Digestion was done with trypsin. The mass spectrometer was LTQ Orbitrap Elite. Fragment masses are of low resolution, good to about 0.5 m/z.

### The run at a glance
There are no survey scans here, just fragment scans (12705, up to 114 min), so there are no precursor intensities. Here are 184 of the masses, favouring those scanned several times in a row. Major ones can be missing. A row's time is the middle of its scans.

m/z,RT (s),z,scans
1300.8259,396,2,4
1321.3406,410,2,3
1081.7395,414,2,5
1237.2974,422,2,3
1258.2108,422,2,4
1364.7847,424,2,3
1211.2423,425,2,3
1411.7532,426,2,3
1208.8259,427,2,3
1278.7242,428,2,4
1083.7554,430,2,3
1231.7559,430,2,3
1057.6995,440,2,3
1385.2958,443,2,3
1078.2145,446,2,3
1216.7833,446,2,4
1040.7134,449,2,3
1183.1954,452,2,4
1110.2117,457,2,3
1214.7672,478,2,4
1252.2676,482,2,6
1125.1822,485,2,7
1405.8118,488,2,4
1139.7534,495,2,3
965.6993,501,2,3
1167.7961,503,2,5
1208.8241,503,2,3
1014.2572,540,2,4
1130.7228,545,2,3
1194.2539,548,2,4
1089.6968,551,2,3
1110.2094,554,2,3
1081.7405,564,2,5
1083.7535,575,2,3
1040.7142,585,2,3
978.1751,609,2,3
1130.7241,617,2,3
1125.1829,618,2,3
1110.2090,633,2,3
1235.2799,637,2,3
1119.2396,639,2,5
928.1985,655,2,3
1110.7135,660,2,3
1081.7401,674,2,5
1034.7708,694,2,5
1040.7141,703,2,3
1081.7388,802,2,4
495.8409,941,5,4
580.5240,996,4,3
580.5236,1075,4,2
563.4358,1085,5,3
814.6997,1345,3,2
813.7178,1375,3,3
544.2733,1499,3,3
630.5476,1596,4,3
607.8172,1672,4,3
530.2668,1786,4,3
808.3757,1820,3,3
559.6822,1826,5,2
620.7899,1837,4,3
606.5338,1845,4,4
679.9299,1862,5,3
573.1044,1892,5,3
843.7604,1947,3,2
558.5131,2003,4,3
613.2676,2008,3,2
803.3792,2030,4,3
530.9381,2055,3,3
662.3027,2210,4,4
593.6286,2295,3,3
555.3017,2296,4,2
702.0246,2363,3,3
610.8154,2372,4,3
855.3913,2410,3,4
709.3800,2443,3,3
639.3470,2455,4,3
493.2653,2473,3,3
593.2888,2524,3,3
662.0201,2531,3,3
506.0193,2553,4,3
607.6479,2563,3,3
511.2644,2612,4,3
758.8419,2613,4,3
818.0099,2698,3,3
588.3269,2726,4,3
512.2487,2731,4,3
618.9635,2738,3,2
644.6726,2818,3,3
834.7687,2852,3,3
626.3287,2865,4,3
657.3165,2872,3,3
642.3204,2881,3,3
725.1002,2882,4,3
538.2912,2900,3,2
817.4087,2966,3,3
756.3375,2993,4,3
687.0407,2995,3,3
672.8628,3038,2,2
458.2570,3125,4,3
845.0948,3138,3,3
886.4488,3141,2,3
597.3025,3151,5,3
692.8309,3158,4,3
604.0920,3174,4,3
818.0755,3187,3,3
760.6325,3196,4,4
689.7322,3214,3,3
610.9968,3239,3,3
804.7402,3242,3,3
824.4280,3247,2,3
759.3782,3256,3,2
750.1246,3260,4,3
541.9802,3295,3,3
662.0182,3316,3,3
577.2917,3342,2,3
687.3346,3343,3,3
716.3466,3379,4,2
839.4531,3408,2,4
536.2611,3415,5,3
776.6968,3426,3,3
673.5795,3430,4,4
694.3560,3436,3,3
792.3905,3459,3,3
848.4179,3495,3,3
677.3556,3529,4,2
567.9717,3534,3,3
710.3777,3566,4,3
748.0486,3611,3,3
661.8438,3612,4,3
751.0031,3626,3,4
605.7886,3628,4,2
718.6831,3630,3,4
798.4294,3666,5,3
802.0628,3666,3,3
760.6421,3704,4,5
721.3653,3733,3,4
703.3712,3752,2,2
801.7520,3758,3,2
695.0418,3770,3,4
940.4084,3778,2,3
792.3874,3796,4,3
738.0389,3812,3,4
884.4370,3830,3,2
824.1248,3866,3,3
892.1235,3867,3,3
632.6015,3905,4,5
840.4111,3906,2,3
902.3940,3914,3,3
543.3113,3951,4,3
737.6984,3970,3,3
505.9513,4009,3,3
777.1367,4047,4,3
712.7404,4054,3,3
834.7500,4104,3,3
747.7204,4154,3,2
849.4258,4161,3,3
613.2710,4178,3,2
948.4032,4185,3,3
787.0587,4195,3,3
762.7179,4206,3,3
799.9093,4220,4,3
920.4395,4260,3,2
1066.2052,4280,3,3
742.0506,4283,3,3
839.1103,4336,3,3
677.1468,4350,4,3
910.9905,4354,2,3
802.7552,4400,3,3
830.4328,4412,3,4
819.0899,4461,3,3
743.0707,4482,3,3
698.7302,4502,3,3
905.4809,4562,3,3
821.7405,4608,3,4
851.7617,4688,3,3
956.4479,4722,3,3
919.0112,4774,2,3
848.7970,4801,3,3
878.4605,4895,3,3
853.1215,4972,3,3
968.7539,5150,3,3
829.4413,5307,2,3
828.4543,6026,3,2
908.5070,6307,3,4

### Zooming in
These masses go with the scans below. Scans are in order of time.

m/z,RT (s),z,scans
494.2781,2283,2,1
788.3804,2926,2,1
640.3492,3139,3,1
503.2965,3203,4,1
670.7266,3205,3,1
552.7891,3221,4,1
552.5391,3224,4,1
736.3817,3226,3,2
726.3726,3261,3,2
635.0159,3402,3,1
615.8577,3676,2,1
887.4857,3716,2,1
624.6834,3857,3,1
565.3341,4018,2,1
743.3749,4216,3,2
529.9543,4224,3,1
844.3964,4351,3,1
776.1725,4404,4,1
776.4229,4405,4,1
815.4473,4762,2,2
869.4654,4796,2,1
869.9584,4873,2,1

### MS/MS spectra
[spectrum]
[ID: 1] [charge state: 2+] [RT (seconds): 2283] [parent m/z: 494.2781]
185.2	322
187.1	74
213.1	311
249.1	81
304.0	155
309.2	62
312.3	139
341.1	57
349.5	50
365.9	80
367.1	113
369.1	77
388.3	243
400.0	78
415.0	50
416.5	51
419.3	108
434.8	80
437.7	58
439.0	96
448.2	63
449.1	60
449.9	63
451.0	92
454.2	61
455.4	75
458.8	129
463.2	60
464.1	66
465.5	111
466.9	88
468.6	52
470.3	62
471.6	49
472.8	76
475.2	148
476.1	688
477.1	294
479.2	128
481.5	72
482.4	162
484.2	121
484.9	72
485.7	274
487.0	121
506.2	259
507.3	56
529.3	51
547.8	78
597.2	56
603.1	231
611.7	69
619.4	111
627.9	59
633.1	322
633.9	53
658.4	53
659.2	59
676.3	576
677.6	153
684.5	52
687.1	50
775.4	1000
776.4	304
Peak assignments: a2 185.2, b2 213.1, y2 304.0, b3 312.3, b4 369.1, y7++ 388.3, y3 419.3, b5 482.4, y4 506.2, y4 13C 507.3, y5 619.4, y6-H2O 658.4, y6 676.3, b7 684.5, y7 775.4, y7 13C 776.4
Plausible peptides:
  IVVGLSDER (99%)

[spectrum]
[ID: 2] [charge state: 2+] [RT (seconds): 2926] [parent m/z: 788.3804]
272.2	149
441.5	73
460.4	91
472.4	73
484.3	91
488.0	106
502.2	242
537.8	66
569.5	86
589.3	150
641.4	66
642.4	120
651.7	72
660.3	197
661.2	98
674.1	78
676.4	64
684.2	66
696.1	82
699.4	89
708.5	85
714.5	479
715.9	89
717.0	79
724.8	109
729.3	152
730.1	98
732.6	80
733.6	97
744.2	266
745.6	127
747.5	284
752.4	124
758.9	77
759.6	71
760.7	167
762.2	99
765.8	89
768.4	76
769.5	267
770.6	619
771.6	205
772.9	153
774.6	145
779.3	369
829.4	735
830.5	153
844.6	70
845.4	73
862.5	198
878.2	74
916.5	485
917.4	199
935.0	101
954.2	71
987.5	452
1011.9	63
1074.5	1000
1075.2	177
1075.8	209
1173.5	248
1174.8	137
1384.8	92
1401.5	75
Peak assignments: b3-H2O 272.2, b5-H2O 484.3, b5 502.2, y10++ 537.8, b6 589.3, b7-H2O 642.4, b7 660.3, b7 13C 661.2, y6 714.5, b8-H2O 729.3, b8 747.5, precursor-H2O++ 779.3, y7 829.4, y7 13C 830.5, b9-H2O 844.6, b9-NH3 845.4, b9 862.5, y8 916.5, y8 13C 917.4, y9 987.5, y10 1074.5, y11 1173.5, b14 1401.5
Plausible peptides:
  DSSLVSASDPEELAR (99%)

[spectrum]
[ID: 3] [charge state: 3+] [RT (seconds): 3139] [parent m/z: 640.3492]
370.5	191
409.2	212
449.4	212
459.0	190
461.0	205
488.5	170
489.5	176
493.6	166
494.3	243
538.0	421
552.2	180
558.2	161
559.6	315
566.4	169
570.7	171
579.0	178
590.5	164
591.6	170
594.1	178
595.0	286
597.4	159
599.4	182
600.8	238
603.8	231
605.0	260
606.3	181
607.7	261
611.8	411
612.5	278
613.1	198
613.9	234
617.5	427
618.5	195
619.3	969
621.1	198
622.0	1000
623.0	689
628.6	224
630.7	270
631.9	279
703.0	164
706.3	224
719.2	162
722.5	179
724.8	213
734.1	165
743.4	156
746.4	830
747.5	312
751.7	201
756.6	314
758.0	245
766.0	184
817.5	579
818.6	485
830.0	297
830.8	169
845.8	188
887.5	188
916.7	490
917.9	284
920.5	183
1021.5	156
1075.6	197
Peak assignments: y9++ 459.0, y5 489.5, y10++ 494.3, y11++ 538.0, y6 617.5, y6 13C 618.5, b6 or y7 746.4, b14++ 751.7, y8 817.5, y9 916.7, y9 13C 917.9
Plausible peptides:
  M[Oxidation]NKNELVSAVAEKAGLTK (90%)

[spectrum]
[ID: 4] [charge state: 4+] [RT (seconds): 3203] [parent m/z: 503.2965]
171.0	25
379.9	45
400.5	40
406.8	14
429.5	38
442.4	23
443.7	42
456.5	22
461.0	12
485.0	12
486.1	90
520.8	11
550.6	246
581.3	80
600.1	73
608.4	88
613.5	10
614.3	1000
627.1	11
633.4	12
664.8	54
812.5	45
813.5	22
Peak assignments: b2 171.0, y7++ 379.9, y11+++ 400.5, y8++ 429.5, b9++ 456.5, y9++ 486.1, y10++ 550.6, y16+++ 581.3, y11++ 600.1, y17-H2O+++ or y17-NH3+++ 608.4, y17+++ 614.3, y12++ 664.8, b8 812.5, b8 13C 813.5
Plausible peptides:
  GIVKVGEEVEIVGIRPTSK (90%)

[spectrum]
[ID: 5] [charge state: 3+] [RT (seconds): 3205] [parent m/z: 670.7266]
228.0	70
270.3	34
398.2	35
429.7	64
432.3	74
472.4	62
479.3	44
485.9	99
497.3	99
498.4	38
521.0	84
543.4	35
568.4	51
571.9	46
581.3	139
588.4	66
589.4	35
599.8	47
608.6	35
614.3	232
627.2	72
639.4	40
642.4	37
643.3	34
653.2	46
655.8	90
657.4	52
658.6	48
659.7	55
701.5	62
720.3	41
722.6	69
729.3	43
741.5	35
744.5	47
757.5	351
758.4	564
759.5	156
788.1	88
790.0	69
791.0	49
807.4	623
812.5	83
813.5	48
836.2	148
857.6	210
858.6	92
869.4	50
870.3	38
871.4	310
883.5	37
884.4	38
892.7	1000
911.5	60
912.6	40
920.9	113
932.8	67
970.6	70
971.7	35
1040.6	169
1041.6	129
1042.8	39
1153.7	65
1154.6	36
The same neutral mass as scan 4, at another charge and at about the same time. The peaks in common include that scan's b8, y9++, y11++, y16+++ and y17+++.
Peak assignments: b3 270.3, b4 398.2, y4 432.3, b5-H2O 479.3, y9++ 485.9, b5 497.3, b5 13C 498.4, b10++ 521.0, y16+++ 581.3, y5 588.4, y11++ 599.8, y17+++ 614.3, y6 701.5, y7-NH3 741.5, y14++ 757.5, y7 758.4, y7 13C 759.5, b15++ 790.0, y15++ 807.4, b8 812.5, b8 13C 813.5, y8 857.6, y8 13C 858.6, y16++ 871.4, y17++ 920.9, y9 970.6, y9 13C 971.7, b10 1040.6, b10 13C 1041.6, b11 1153.7, b11 13C 1154.6
Plausible peptides:
  GIVKVGEEVEIVGIRPTSK (99%)

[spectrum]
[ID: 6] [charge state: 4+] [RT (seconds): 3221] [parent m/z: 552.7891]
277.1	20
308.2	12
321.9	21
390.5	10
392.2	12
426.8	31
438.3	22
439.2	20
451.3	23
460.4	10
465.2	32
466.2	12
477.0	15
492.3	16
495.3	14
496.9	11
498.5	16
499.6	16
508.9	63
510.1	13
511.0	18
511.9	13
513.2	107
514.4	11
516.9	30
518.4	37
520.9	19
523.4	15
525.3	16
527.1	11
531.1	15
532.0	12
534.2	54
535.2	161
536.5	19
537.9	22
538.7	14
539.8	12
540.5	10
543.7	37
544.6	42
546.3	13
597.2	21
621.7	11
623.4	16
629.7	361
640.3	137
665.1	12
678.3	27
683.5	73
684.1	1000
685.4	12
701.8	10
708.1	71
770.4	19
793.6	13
Peak assignments: b3 321.9, b8++ 465.2, y11++ 534.2, y18+++ 629.7, y13++ 640.3, y19+++ 684.1
Plausible peptides:
  SAYPLHFIPNASETGIAGHPK selected as M+1 (98%)

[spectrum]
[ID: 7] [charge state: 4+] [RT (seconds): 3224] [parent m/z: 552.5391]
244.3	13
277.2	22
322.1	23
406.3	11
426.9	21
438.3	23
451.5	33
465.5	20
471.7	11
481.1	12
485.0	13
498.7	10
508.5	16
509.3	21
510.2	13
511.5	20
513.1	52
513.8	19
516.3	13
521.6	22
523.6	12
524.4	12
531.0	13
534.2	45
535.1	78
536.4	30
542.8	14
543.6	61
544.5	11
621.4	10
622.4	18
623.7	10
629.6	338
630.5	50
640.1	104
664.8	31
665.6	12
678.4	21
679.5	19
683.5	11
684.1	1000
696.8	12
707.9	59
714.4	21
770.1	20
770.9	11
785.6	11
Peak assignments: b3 322.1, y4 438.3, b8++ 465.5, y5 509.3, y11++ 534.2, y18+++ 629.6, y13++ 640.1, y19+++ 684.1, b13++ 714.4
Plausible peptides:
  SAYPLHFIPNASETGIAGHPK (99%)

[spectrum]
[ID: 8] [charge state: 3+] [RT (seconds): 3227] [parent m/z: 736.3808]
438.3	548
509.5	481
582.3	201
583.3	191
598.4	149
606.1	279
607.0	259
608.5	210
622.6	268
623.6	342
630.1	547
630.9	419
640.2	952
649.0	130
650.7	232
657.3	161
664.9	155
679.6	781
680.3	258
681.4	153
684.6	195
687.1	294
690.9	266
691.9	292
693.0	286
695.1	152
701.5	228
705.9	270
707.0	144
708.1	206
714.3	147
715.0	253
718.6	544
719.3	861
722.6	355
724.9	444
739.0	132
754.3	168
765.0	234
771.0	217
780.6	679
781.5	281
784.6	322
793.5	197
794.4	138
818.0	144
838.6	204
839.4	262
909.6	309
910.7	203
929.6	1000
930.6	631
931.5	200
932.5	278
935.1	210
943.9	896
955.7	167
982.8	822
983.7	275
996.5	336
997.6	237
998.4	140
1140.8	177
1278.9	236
The same neutral mass as scan 7, in a different charge state and at about the same time. Shared peaks include that scan's b13++, y4, y5 and y13++.
Peak assignments: y4 438.3, y5 509.5, y6 622.6, y13++ 640.2, y7 679.6, b13++ 714.3, b14++ 765.0, y8 780.6, y8 13C 781.5, b15++ 793.5, y16++ 838.6, y9 909.6, y9 13C 910.7, b8 929.6, b8 13C 930.6, y18++ 943.9, b19++ 982.8, y10 996.5, y10 13C 997.6, b10 1140.8, y13 1278.9
Plausible peptides:
  SAYPLHFIPNASETGIAGHPK (99%)

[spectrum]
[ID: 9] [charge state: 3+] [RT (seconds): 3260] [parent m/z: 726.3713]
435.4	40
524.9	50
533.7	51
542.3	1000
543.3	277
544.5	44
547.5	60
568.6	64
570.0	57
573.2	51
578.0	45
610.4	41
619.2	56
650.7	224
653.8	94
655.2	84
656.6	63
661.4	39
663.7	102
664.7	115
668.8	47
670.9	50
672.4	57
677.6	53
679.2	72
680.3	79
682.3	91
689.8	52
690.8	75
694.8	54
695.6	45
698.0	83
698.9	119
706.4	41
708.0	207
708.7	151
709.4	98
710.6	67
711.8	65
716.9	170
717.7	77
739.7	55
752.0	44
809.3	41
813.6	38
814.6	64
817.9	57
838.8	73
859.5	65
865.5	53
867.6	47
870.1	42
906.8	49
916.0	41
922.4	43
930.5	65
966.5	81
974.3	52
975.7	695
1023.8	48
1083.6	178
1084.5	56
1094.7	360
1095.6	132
Peak assignments: y11++ 542.3, y12++ 578.0, y18+++ 650.7, b11++ 653.8, b12++ 682.3, b13-H2O++ 716.9, y8 814.6, b7 922.4, y18-H2O++ 966.5, y18++ 975.7, y11 1083.6, y11 13C 1084.5, b9 1094.7, b9 13C 1095.6
Plausible peptides:
  LNPDRYYTAPDGSALTLPGR (90%)

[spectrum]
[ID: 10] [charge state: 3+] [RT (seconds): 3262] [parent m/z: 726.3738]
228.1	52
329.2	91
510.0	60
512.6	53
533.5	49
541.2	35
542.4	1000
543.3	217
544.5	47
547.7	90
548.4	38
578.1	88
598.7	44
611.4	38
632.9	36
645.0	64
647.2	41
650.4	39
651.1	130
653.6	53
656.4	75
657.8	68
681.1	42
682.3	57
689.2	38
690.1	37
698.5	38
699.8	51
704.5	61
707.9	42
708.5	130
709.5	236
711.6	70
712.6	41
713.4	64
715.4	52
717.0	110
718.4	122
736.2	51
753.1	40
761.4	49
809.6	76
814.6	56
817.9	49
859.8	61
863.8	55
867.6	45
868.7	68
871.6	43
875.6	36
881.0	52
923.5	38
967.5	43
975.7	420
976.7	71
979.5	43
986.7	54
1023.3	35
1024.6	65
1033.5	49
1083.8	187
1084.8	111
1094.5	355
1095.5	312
The same precursor as scan 9 and at about the same time. Recurring here: scan 9's b9, b12++, y8, y11++, y12++ and y18++.
Peak assignments: b2 228.1, y3 329.2, y11++ 542.4, y5 543.3, b9++ 547.7, y12++ 578.1, y6 656.4, b12++ 682.3, y7-H2O 709.5, b13-H2O++ 717.0, b14++ 761.4, y8 814.6, b15++ 817.9, y9 871.6, y18++ 975.7, b9 1094.5, b9 13C 1095.5
Plausible peptides:
  LNPDRYYTAPDGSALTLPGR (99%)

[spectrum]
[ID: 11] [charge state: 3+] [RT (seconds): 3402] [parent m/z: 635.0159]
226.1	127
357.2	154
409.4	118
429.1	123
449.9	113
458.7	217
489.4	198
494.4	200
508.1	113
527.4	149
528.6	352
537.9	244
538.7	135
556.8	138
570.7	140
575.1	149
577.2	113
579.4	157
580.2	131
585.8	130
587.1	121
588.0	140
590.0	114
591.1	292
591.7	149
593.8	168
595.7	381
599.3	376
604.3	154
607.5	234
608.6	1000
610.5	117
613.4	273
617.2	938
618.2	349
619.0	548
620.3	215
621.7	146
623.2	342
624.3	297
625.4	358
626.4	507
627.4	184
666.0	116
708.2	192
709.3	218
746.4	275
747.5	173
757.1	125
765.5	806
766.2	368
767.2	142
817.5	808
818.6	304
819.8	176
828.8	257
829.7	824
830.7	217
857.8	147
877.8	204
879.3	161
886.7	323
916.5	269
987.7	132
Compared with scan 3, the neutral mass is about 16.00 Da lighter. Shared peaks include scan 3's y5, y8 and y11++.
Peak assignments: y8++ 409.4, y9++ or b8++ 458.7, y5 489.4, y10++ or b9++ 494.4, y11++ 537.9, b11++ 579.4, b5-H2O 599.3, b5 617.2, b5 13C 618.2, b13++ or y14++ 708.2, y7 746.4, y7 13C 747.5, y15++ 765.5, y8 817.5, y8 13C 818.6, y16++ 829.7, b17++ 879.3, y17++ 886.7, y9 or b8 916.5, y10 987.7
Plausible peptides:
  MNKNELVSAVAEKAGLTK (99%)

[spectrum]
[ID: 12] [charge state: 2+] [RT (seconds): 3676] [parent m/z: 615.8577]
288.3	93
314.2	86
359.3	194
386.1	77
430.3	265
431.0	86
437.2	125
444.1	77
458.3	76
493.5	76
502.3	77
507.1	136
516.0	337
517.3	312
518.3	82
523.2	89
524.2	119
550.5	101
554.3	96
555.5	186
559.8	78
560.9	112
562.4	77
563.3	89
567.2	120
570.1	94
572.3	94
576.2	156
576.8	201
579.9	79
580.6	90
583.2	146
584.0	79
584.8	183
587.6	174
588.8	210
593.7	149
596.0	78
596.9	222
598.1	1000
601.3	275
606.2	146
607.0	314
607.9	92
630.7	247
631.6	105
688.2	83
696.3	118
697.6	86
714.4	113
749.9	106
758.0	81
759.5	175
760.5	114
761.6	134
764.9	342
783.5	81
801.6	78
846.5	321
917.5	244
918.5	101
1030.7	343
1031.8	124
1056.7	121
Peak assignments: y2 288.3, b3 314.2, y3 359.3, y4 430.3, y10++ 516.0, y5 517.3, y5 13C 518.3, b6 601.3, precursor-H2O++ 607.0, b7 714.4, y7 759.5, b8-H2O 783.5, b8 801.6, y8 846.5, y9 917.5, y9 13C 918.5, y10 1030.7, y10 13C 1031.8, b11 1056.7
Plausible peptides:
  TVIASELSAAIR (99%)

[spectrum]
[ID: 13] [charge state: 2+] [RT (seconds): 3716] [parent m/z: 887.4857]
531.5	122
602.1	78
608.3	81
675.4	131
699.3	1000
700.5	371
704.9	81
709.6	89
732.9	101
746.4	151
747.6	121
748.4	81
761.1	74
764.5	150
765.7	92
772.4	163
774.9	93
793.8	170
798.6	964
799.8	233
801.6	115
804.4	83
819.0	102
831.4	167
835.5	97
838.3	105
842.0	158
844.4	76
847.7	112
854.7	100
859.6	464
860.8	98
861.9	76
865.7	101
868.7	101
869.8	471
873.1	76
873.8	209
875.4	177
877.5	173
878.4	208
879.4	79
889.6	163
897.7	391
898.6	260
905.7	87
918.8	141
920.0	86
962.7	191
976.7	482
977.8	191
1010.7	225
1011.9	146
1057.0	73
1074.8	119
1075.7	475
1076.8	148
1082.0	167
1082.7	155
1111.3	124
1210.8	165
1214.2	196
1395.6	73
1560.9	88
Peak assignments: y5 531.5, b6-H2O 675.4, y7 699.3, y7 13C 700.5, b7-H2O 746.4, b7 764.5, y8 798.6, y8 13C 799.8, y16++ 831.4, b8-H2O 859.6, b8 877.5, precursor-H2O++ 878.4, y9 897.7, y9 13C 898.6, b9 976.7, b9 13C 977.8, y10 1010.7, b10 1075.7, b10 13C 1076.8, y11 1082.0, y12 1210.8
Plausible peptides:
  LTGEYEAIVVPASSPLK (99%)

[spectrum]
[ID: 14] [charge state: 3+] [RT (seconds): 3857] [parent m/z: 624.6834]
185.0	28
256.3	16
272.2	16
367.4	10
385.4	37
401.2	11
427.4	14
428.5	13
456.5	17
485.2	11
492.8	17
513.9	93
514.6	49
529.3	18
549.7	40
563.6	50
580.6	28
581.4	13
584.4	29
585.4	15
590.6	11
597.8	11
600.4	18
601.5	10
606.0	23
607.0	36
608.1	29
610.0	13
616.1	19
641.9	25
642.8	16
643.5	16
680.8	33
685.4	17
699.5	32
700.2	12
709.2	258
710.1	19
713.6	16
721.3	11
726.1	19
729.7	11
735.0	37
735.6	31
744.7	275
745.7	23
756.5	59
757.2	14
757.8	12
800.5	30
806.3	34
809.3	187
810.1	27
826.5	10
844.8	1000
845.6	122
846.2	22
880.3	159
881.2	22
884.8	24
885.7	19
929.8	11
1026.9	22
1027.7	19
Peak assignments: b4 385.4, y10++ 580.6, y5-H2O 584.4, y12++ 680.8, y13++ 709.2, y14-H2O++ 735.6, y14++ 744.7, y15++ 809.3, y7 or y16++ 844.8, y17++ 880.3, y9-H2O 1026.9
Plausible peptides:
  LAAEAGLSDLSLEEVVKK (90%)

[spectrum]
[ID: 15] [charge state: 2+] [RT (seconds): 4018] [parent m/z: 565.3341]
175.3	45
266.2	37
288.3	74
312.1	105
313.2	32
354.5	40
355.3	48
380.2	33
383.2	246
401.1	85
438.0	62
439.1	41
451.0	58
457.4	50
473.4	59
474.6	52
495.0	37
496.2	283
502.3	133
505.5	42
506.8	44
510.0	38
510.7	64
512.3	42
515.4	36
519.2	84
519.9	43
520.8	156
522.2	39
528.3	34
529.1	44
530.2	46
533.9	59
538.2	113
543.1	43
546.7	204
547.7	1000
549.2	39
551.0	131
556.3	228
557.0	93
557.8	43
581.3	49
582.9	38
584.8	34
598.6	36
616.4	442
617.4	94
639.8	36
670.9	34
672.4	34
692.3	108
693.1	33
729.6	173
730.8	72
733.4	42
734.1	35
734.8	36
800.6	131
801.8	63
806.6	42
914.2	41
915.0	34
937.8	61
Peak assignments: y1 175.3, y2 288.3, b3-H2O 312.1, b4-H2O 383.2, b4 or y7++ 401.1, b5-H2O 496.2, y4 502.3, precursor-H2O++ 556.3, y5 616.4, y5 13C 617.4, y6 729.6, y7 800.6
Plausible peptides:
  ESLALNTLLR (98%)

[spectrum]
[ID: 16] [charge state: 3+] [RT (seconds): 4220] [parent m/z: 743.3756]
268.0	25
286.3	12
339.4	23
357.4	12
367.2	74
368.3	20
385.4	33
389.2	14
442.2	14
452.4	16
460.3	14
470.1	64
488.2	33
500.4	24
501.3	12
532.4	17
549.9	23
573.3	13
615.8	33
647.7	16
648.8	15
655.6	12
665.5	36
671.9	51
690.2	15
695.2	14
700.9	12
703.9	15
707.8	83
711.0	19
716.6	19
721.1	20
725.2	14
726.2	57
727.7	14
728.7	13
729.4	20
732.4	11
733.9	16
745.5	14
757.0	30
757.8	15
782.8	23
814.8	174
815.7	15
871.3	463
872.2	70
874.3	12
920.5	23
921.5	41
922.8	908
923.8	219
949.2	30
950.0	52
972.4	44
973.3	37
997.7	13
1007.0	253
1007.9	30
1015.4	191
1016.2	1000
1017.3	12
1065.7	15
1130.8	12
Peak assignments: b4 385.4, y5 665.5, b13++ 782.8, y14++ 922.8, y15++ 972.4, y16-H2O++ or y16-NH3++ 1007.0, y16++ 1015.4
Plausible peptides:
  VVSVPC[Carbamidomethyl]FELFKEQPETYR (45%)

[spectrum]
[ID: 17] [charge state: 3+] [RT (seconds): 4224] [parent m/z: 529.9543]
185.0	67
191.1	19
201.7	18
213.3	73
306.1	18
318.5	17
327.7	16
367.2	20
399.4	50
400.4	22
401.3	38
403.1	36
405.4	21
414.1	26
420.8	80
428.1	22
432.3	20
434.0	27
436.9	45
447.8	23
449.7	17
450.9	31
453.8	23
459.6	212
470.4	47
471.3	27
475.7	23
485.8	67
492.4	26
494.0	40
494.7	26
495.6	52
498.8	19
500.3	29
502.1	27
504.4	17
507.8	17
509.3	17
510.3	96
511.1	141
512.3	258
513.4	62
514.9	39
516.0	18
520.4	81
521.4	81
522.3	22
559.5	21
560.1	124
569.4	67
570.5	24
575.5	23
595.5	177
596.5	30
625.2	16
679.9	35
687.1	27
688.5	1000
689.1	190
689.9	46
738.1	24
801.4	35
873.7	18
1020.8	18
Peak assignments: b2 213.3, b3 399.4, y7++ 401.3, y8++ 436.9, y12+++ 459.6, b4 470.4, y9++ 510.3, y10++ 560.1, b5 569.4, b5 13C 570.5, y11++ 595.5, y12++ 688.5, y13++ 738.1, y7 801.4
Plausible peptides:
  LVWAVFAPTAGYHR (99%)

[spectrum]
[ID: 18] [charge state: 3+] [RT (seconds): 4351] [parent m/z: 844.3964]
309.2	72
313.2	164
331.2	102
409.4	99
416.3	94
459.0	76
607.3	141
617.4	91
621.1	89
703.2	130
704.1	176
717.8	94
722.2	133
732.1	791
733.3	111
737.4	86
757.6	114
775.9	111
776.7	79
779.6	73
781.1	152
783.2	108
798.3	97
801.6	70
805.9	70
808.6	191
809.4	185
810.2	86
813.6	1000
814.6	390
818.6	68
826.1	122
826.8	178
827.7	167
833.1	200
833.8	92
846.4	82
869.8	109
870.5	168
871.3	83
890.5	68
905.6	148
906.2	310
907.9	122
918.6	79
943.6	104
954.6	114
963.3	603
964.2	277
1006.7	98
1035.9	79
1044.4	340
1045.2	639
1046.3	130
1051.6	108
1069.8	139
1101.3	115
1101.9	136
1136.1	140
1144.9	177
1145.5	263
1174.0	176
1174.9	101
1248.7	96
Peak assignments: y6++ 309.2, b3-H2O 313.2, b3 331.2, b5 607.3, y6 617.4, y14++ 703.2, b6 722.2, y7 or y15++ 732.1, y16++ 813.6, y17++ 869.8, y18++ 905.6, b8 906.2, y9 918.6, y19++ 963.3, y20++ 1044.4, y21++ 1101.3, y22++ 1144.9
Plausible peptides:
  WGSLYDALYGTDAISDADGAEKGR (99%)

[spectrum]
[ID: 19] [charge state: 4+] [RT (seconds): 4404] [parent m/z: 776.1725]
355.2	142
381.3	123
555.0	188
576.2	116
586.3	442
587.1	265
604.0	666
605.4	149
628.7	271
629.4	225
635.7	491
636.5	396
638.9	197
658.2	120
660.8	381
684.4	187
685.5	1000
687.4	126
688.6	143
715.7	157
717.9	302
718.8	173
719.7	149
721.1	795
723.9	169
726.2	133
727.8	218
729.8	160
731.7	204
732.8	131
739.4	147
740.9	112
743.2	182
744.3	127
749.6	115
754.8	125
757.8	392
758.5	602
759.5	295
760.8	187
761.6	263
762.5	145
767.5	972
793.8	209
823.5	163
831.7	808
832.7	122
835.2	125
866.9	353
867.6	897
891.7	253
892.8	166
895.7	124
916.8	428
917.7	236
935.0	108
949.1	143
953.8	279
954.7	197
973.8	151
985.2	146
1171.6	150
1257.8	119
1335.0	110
Peak assignments: b11++ 586.3, y11++ 604.0, b12++ 635.7, b13++ 685.5, y13++ 717.9, b14++ 721.1, y15++ 831.7, y16++ 866.9, y17++ 916.8, y8 953.8, y8 13C 954.7, b11 1171.6
Plausible peptides:
  AIVESGRTDIEVVAINDLGPVETNAHLLR (90%)

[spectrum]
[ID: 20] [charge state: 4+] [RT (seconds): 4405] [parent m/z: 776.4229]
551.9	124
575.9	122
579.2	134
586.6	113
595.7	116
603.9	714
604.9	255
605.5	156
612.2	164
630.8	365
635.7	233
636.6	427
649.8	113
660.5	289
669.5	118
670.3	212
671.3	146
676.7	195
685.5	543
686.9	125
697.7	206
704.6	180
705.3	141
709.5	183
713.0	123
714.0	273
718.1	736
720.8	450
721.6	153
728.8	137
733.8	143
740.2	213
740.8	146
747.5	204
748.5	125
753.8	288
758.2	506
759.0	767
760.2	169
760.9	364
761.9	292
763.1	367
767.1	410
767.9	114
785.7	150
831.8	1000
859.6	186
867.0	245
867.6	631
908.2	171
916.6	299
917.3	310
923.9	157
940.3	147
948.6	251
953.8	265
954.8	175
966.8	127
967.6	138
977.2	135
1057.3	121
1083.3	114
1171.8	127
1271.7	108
Peak assignments: y11++ 603.9, b13++ 685.5, y13++ 718.1, b14++ 720.8, y15++ 831.8, y16++ 867.0, y17++ 916.6, b18++ 948.6, b19++ 977.2, b11 1171.8
Plausible peptides:
  AIVESGRTDIEVVAINDLGPVETNAHLLR selected as M+1 (90%)

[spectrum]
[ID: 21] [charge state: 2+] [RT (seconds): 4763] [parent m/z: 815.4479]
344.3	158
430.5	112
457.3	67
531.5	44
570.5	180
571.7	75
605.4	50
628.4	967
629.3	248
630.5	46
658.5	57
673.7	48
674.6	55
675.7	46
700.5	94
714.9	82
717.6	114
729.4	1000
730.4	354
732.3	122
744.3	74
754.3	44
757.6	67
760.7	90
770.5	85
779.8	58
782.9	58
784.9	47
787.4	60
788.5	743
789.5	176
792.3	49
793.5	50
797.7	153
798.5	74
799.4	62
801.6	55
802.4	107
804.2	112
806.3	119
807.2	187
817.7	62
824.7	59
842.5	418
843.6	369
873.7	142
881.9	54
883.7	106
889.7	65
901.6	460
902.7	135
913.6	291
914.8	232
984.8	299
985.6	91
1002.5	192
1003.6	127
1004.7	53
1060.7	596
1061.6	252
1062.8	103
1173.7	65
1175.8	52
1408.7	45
Peak assignments: b3 344.3, b4 457.3, y5 531.5, b5 570.5, b5 13C 571.7, y6 628.4, y6 13C 629.3, b6 717.6, y7 729.4, y7 13C 730.4, b7-H2O 770.5, b7 788.5, b7 13C 789.5, precursor-H2O++ 806.3, y8-H2O 824.7, y8 842.5, b8-H2O 883.7, b8 901.6, b8 13C 902.7, y9 913.6, b9-H2O 984.8, b9-H2O 13C 985.6, b9 1002.5, b9 13C 1003.6, y10 1060.7, y10 13C 1061.6, y11 1173.7
Plausible peptides:
  IDDLIFAITPDAAVR (99%)

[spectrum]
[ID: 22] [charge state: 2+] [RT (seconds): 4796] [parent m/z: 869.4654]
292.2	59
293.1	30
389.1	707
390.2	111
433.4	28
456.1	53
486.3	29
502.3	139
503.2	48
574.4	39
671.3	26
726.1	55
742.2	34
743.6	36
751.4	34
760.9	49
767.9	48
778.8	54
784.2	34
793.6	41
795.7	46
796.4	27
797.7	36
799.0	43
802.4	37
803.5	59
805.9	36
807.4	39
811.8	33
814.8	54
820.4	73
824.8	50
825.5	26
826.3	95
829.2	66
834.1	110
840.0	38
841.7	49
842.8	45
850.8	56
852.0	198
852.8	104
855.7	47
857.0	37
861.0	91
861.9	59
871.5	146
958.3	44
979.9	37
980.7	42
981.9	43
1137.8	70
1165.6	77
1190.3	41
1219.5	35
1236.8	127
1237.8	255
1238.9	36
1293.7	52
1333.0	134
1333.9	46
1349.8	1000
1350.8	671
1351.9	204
Peak assignments: y2 292.2, y3 389.1, y3 13C 390.2, y4 502.3, y4 13C 503.2, b5 574.4, y14++ 834.1, b10 1137.8, b11 1236.8, y11 1293.7, b12 1349.8, b12 13C 1350.8
Plausible peptides:
  AFILEKYNGTVIPSW (99%)

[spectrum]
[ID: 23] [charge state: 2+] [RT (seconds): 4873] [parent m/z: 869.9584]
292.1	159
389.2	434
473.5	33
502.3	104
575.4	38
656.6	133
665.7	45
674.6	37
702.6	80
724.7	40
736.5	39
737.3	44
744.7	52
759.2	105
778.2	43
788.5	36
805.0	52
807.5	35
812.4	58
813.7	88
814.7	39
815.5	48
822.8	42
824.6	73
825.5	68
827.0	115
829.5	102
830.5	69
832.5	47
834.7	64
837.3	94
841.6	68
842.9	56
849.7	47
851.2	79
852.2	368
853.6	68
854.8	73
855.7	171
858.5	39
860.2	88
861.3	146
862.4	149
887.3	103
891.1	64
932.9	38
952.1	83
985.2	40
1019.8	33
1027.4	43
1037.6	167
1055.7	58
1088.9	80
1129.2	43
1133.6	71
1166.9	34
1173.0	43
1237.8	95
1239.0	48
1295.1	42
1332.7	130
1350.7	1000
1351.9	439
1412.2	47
Relative to scan 22, the neutral mass is about 0.99 Da heavier. Recurring here: scan 22's y2, y3 and y4.
Peak assignments: y2 292.1, y3 389.2, y4 502.3, b6 or y6 702.6, y7 or b14-H2O++ 759.2, precursor-H2O++ 861.3, y9 or b9 1037.6, b11 1237.8, b11 13C 1239.0, b12-H2O 1332.7, b12 1350.7
Plausible peptides:
  AFILEKYN[Deamidated]GTVIPSW (60%)

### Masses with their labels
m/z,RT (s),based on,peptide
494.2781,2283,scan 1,IVVGLSDER
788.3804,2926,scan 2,DSSLVSASDPEELAR
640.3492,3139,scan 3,M[Oxidation]NKNELVSAVAEKAGLTK
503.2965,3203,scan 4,GIVKVGEEVEIVGIRPTSK
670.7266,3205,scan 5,GIVKVGEEVEIVGIRPTSK
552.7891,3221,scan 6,SAYPLHFIPNASETGIAGHPK selected as M+1
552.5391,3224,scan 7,SAYPLHFIPNASETGIAGHPK
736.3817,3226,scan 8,SAYPLHFIPNASETGIAGHPK
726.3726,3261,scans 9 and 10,LNPDRYYTAPDGSALTLPGR
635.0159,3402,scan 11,MNKNELVSAVAEKAGLTK
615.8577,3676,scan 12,TVIASELSAAIR
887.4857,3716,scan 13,LTGEYEAIVVPASSPLK
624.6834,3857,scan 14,LAAEAGLSDLSLEEVVKK
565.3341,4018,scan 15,ESLALNTLLR
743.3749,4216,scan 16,VVSVPC[Carbamidomethyl]FELFKEQPETYR (only a guess)
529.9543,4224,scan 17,LVWAVFAPTAGYHR
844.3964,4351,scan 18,WGSLYDALYGTDAISDADGAEKGR
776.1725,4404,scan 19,AIVESGRTDIEVVAINDLGPVETNAHLLR
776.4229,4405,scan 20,AIVESGRTDIEVVAINDLGPVETNAHLLR selected as M+1
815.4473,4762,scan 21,IDDLIFAITPDAAVR
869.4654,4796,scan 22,AFILEKYNGTVIPSW
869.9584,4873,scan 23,AFILEKYN[Deamidated]GTVIPSW (uncertain)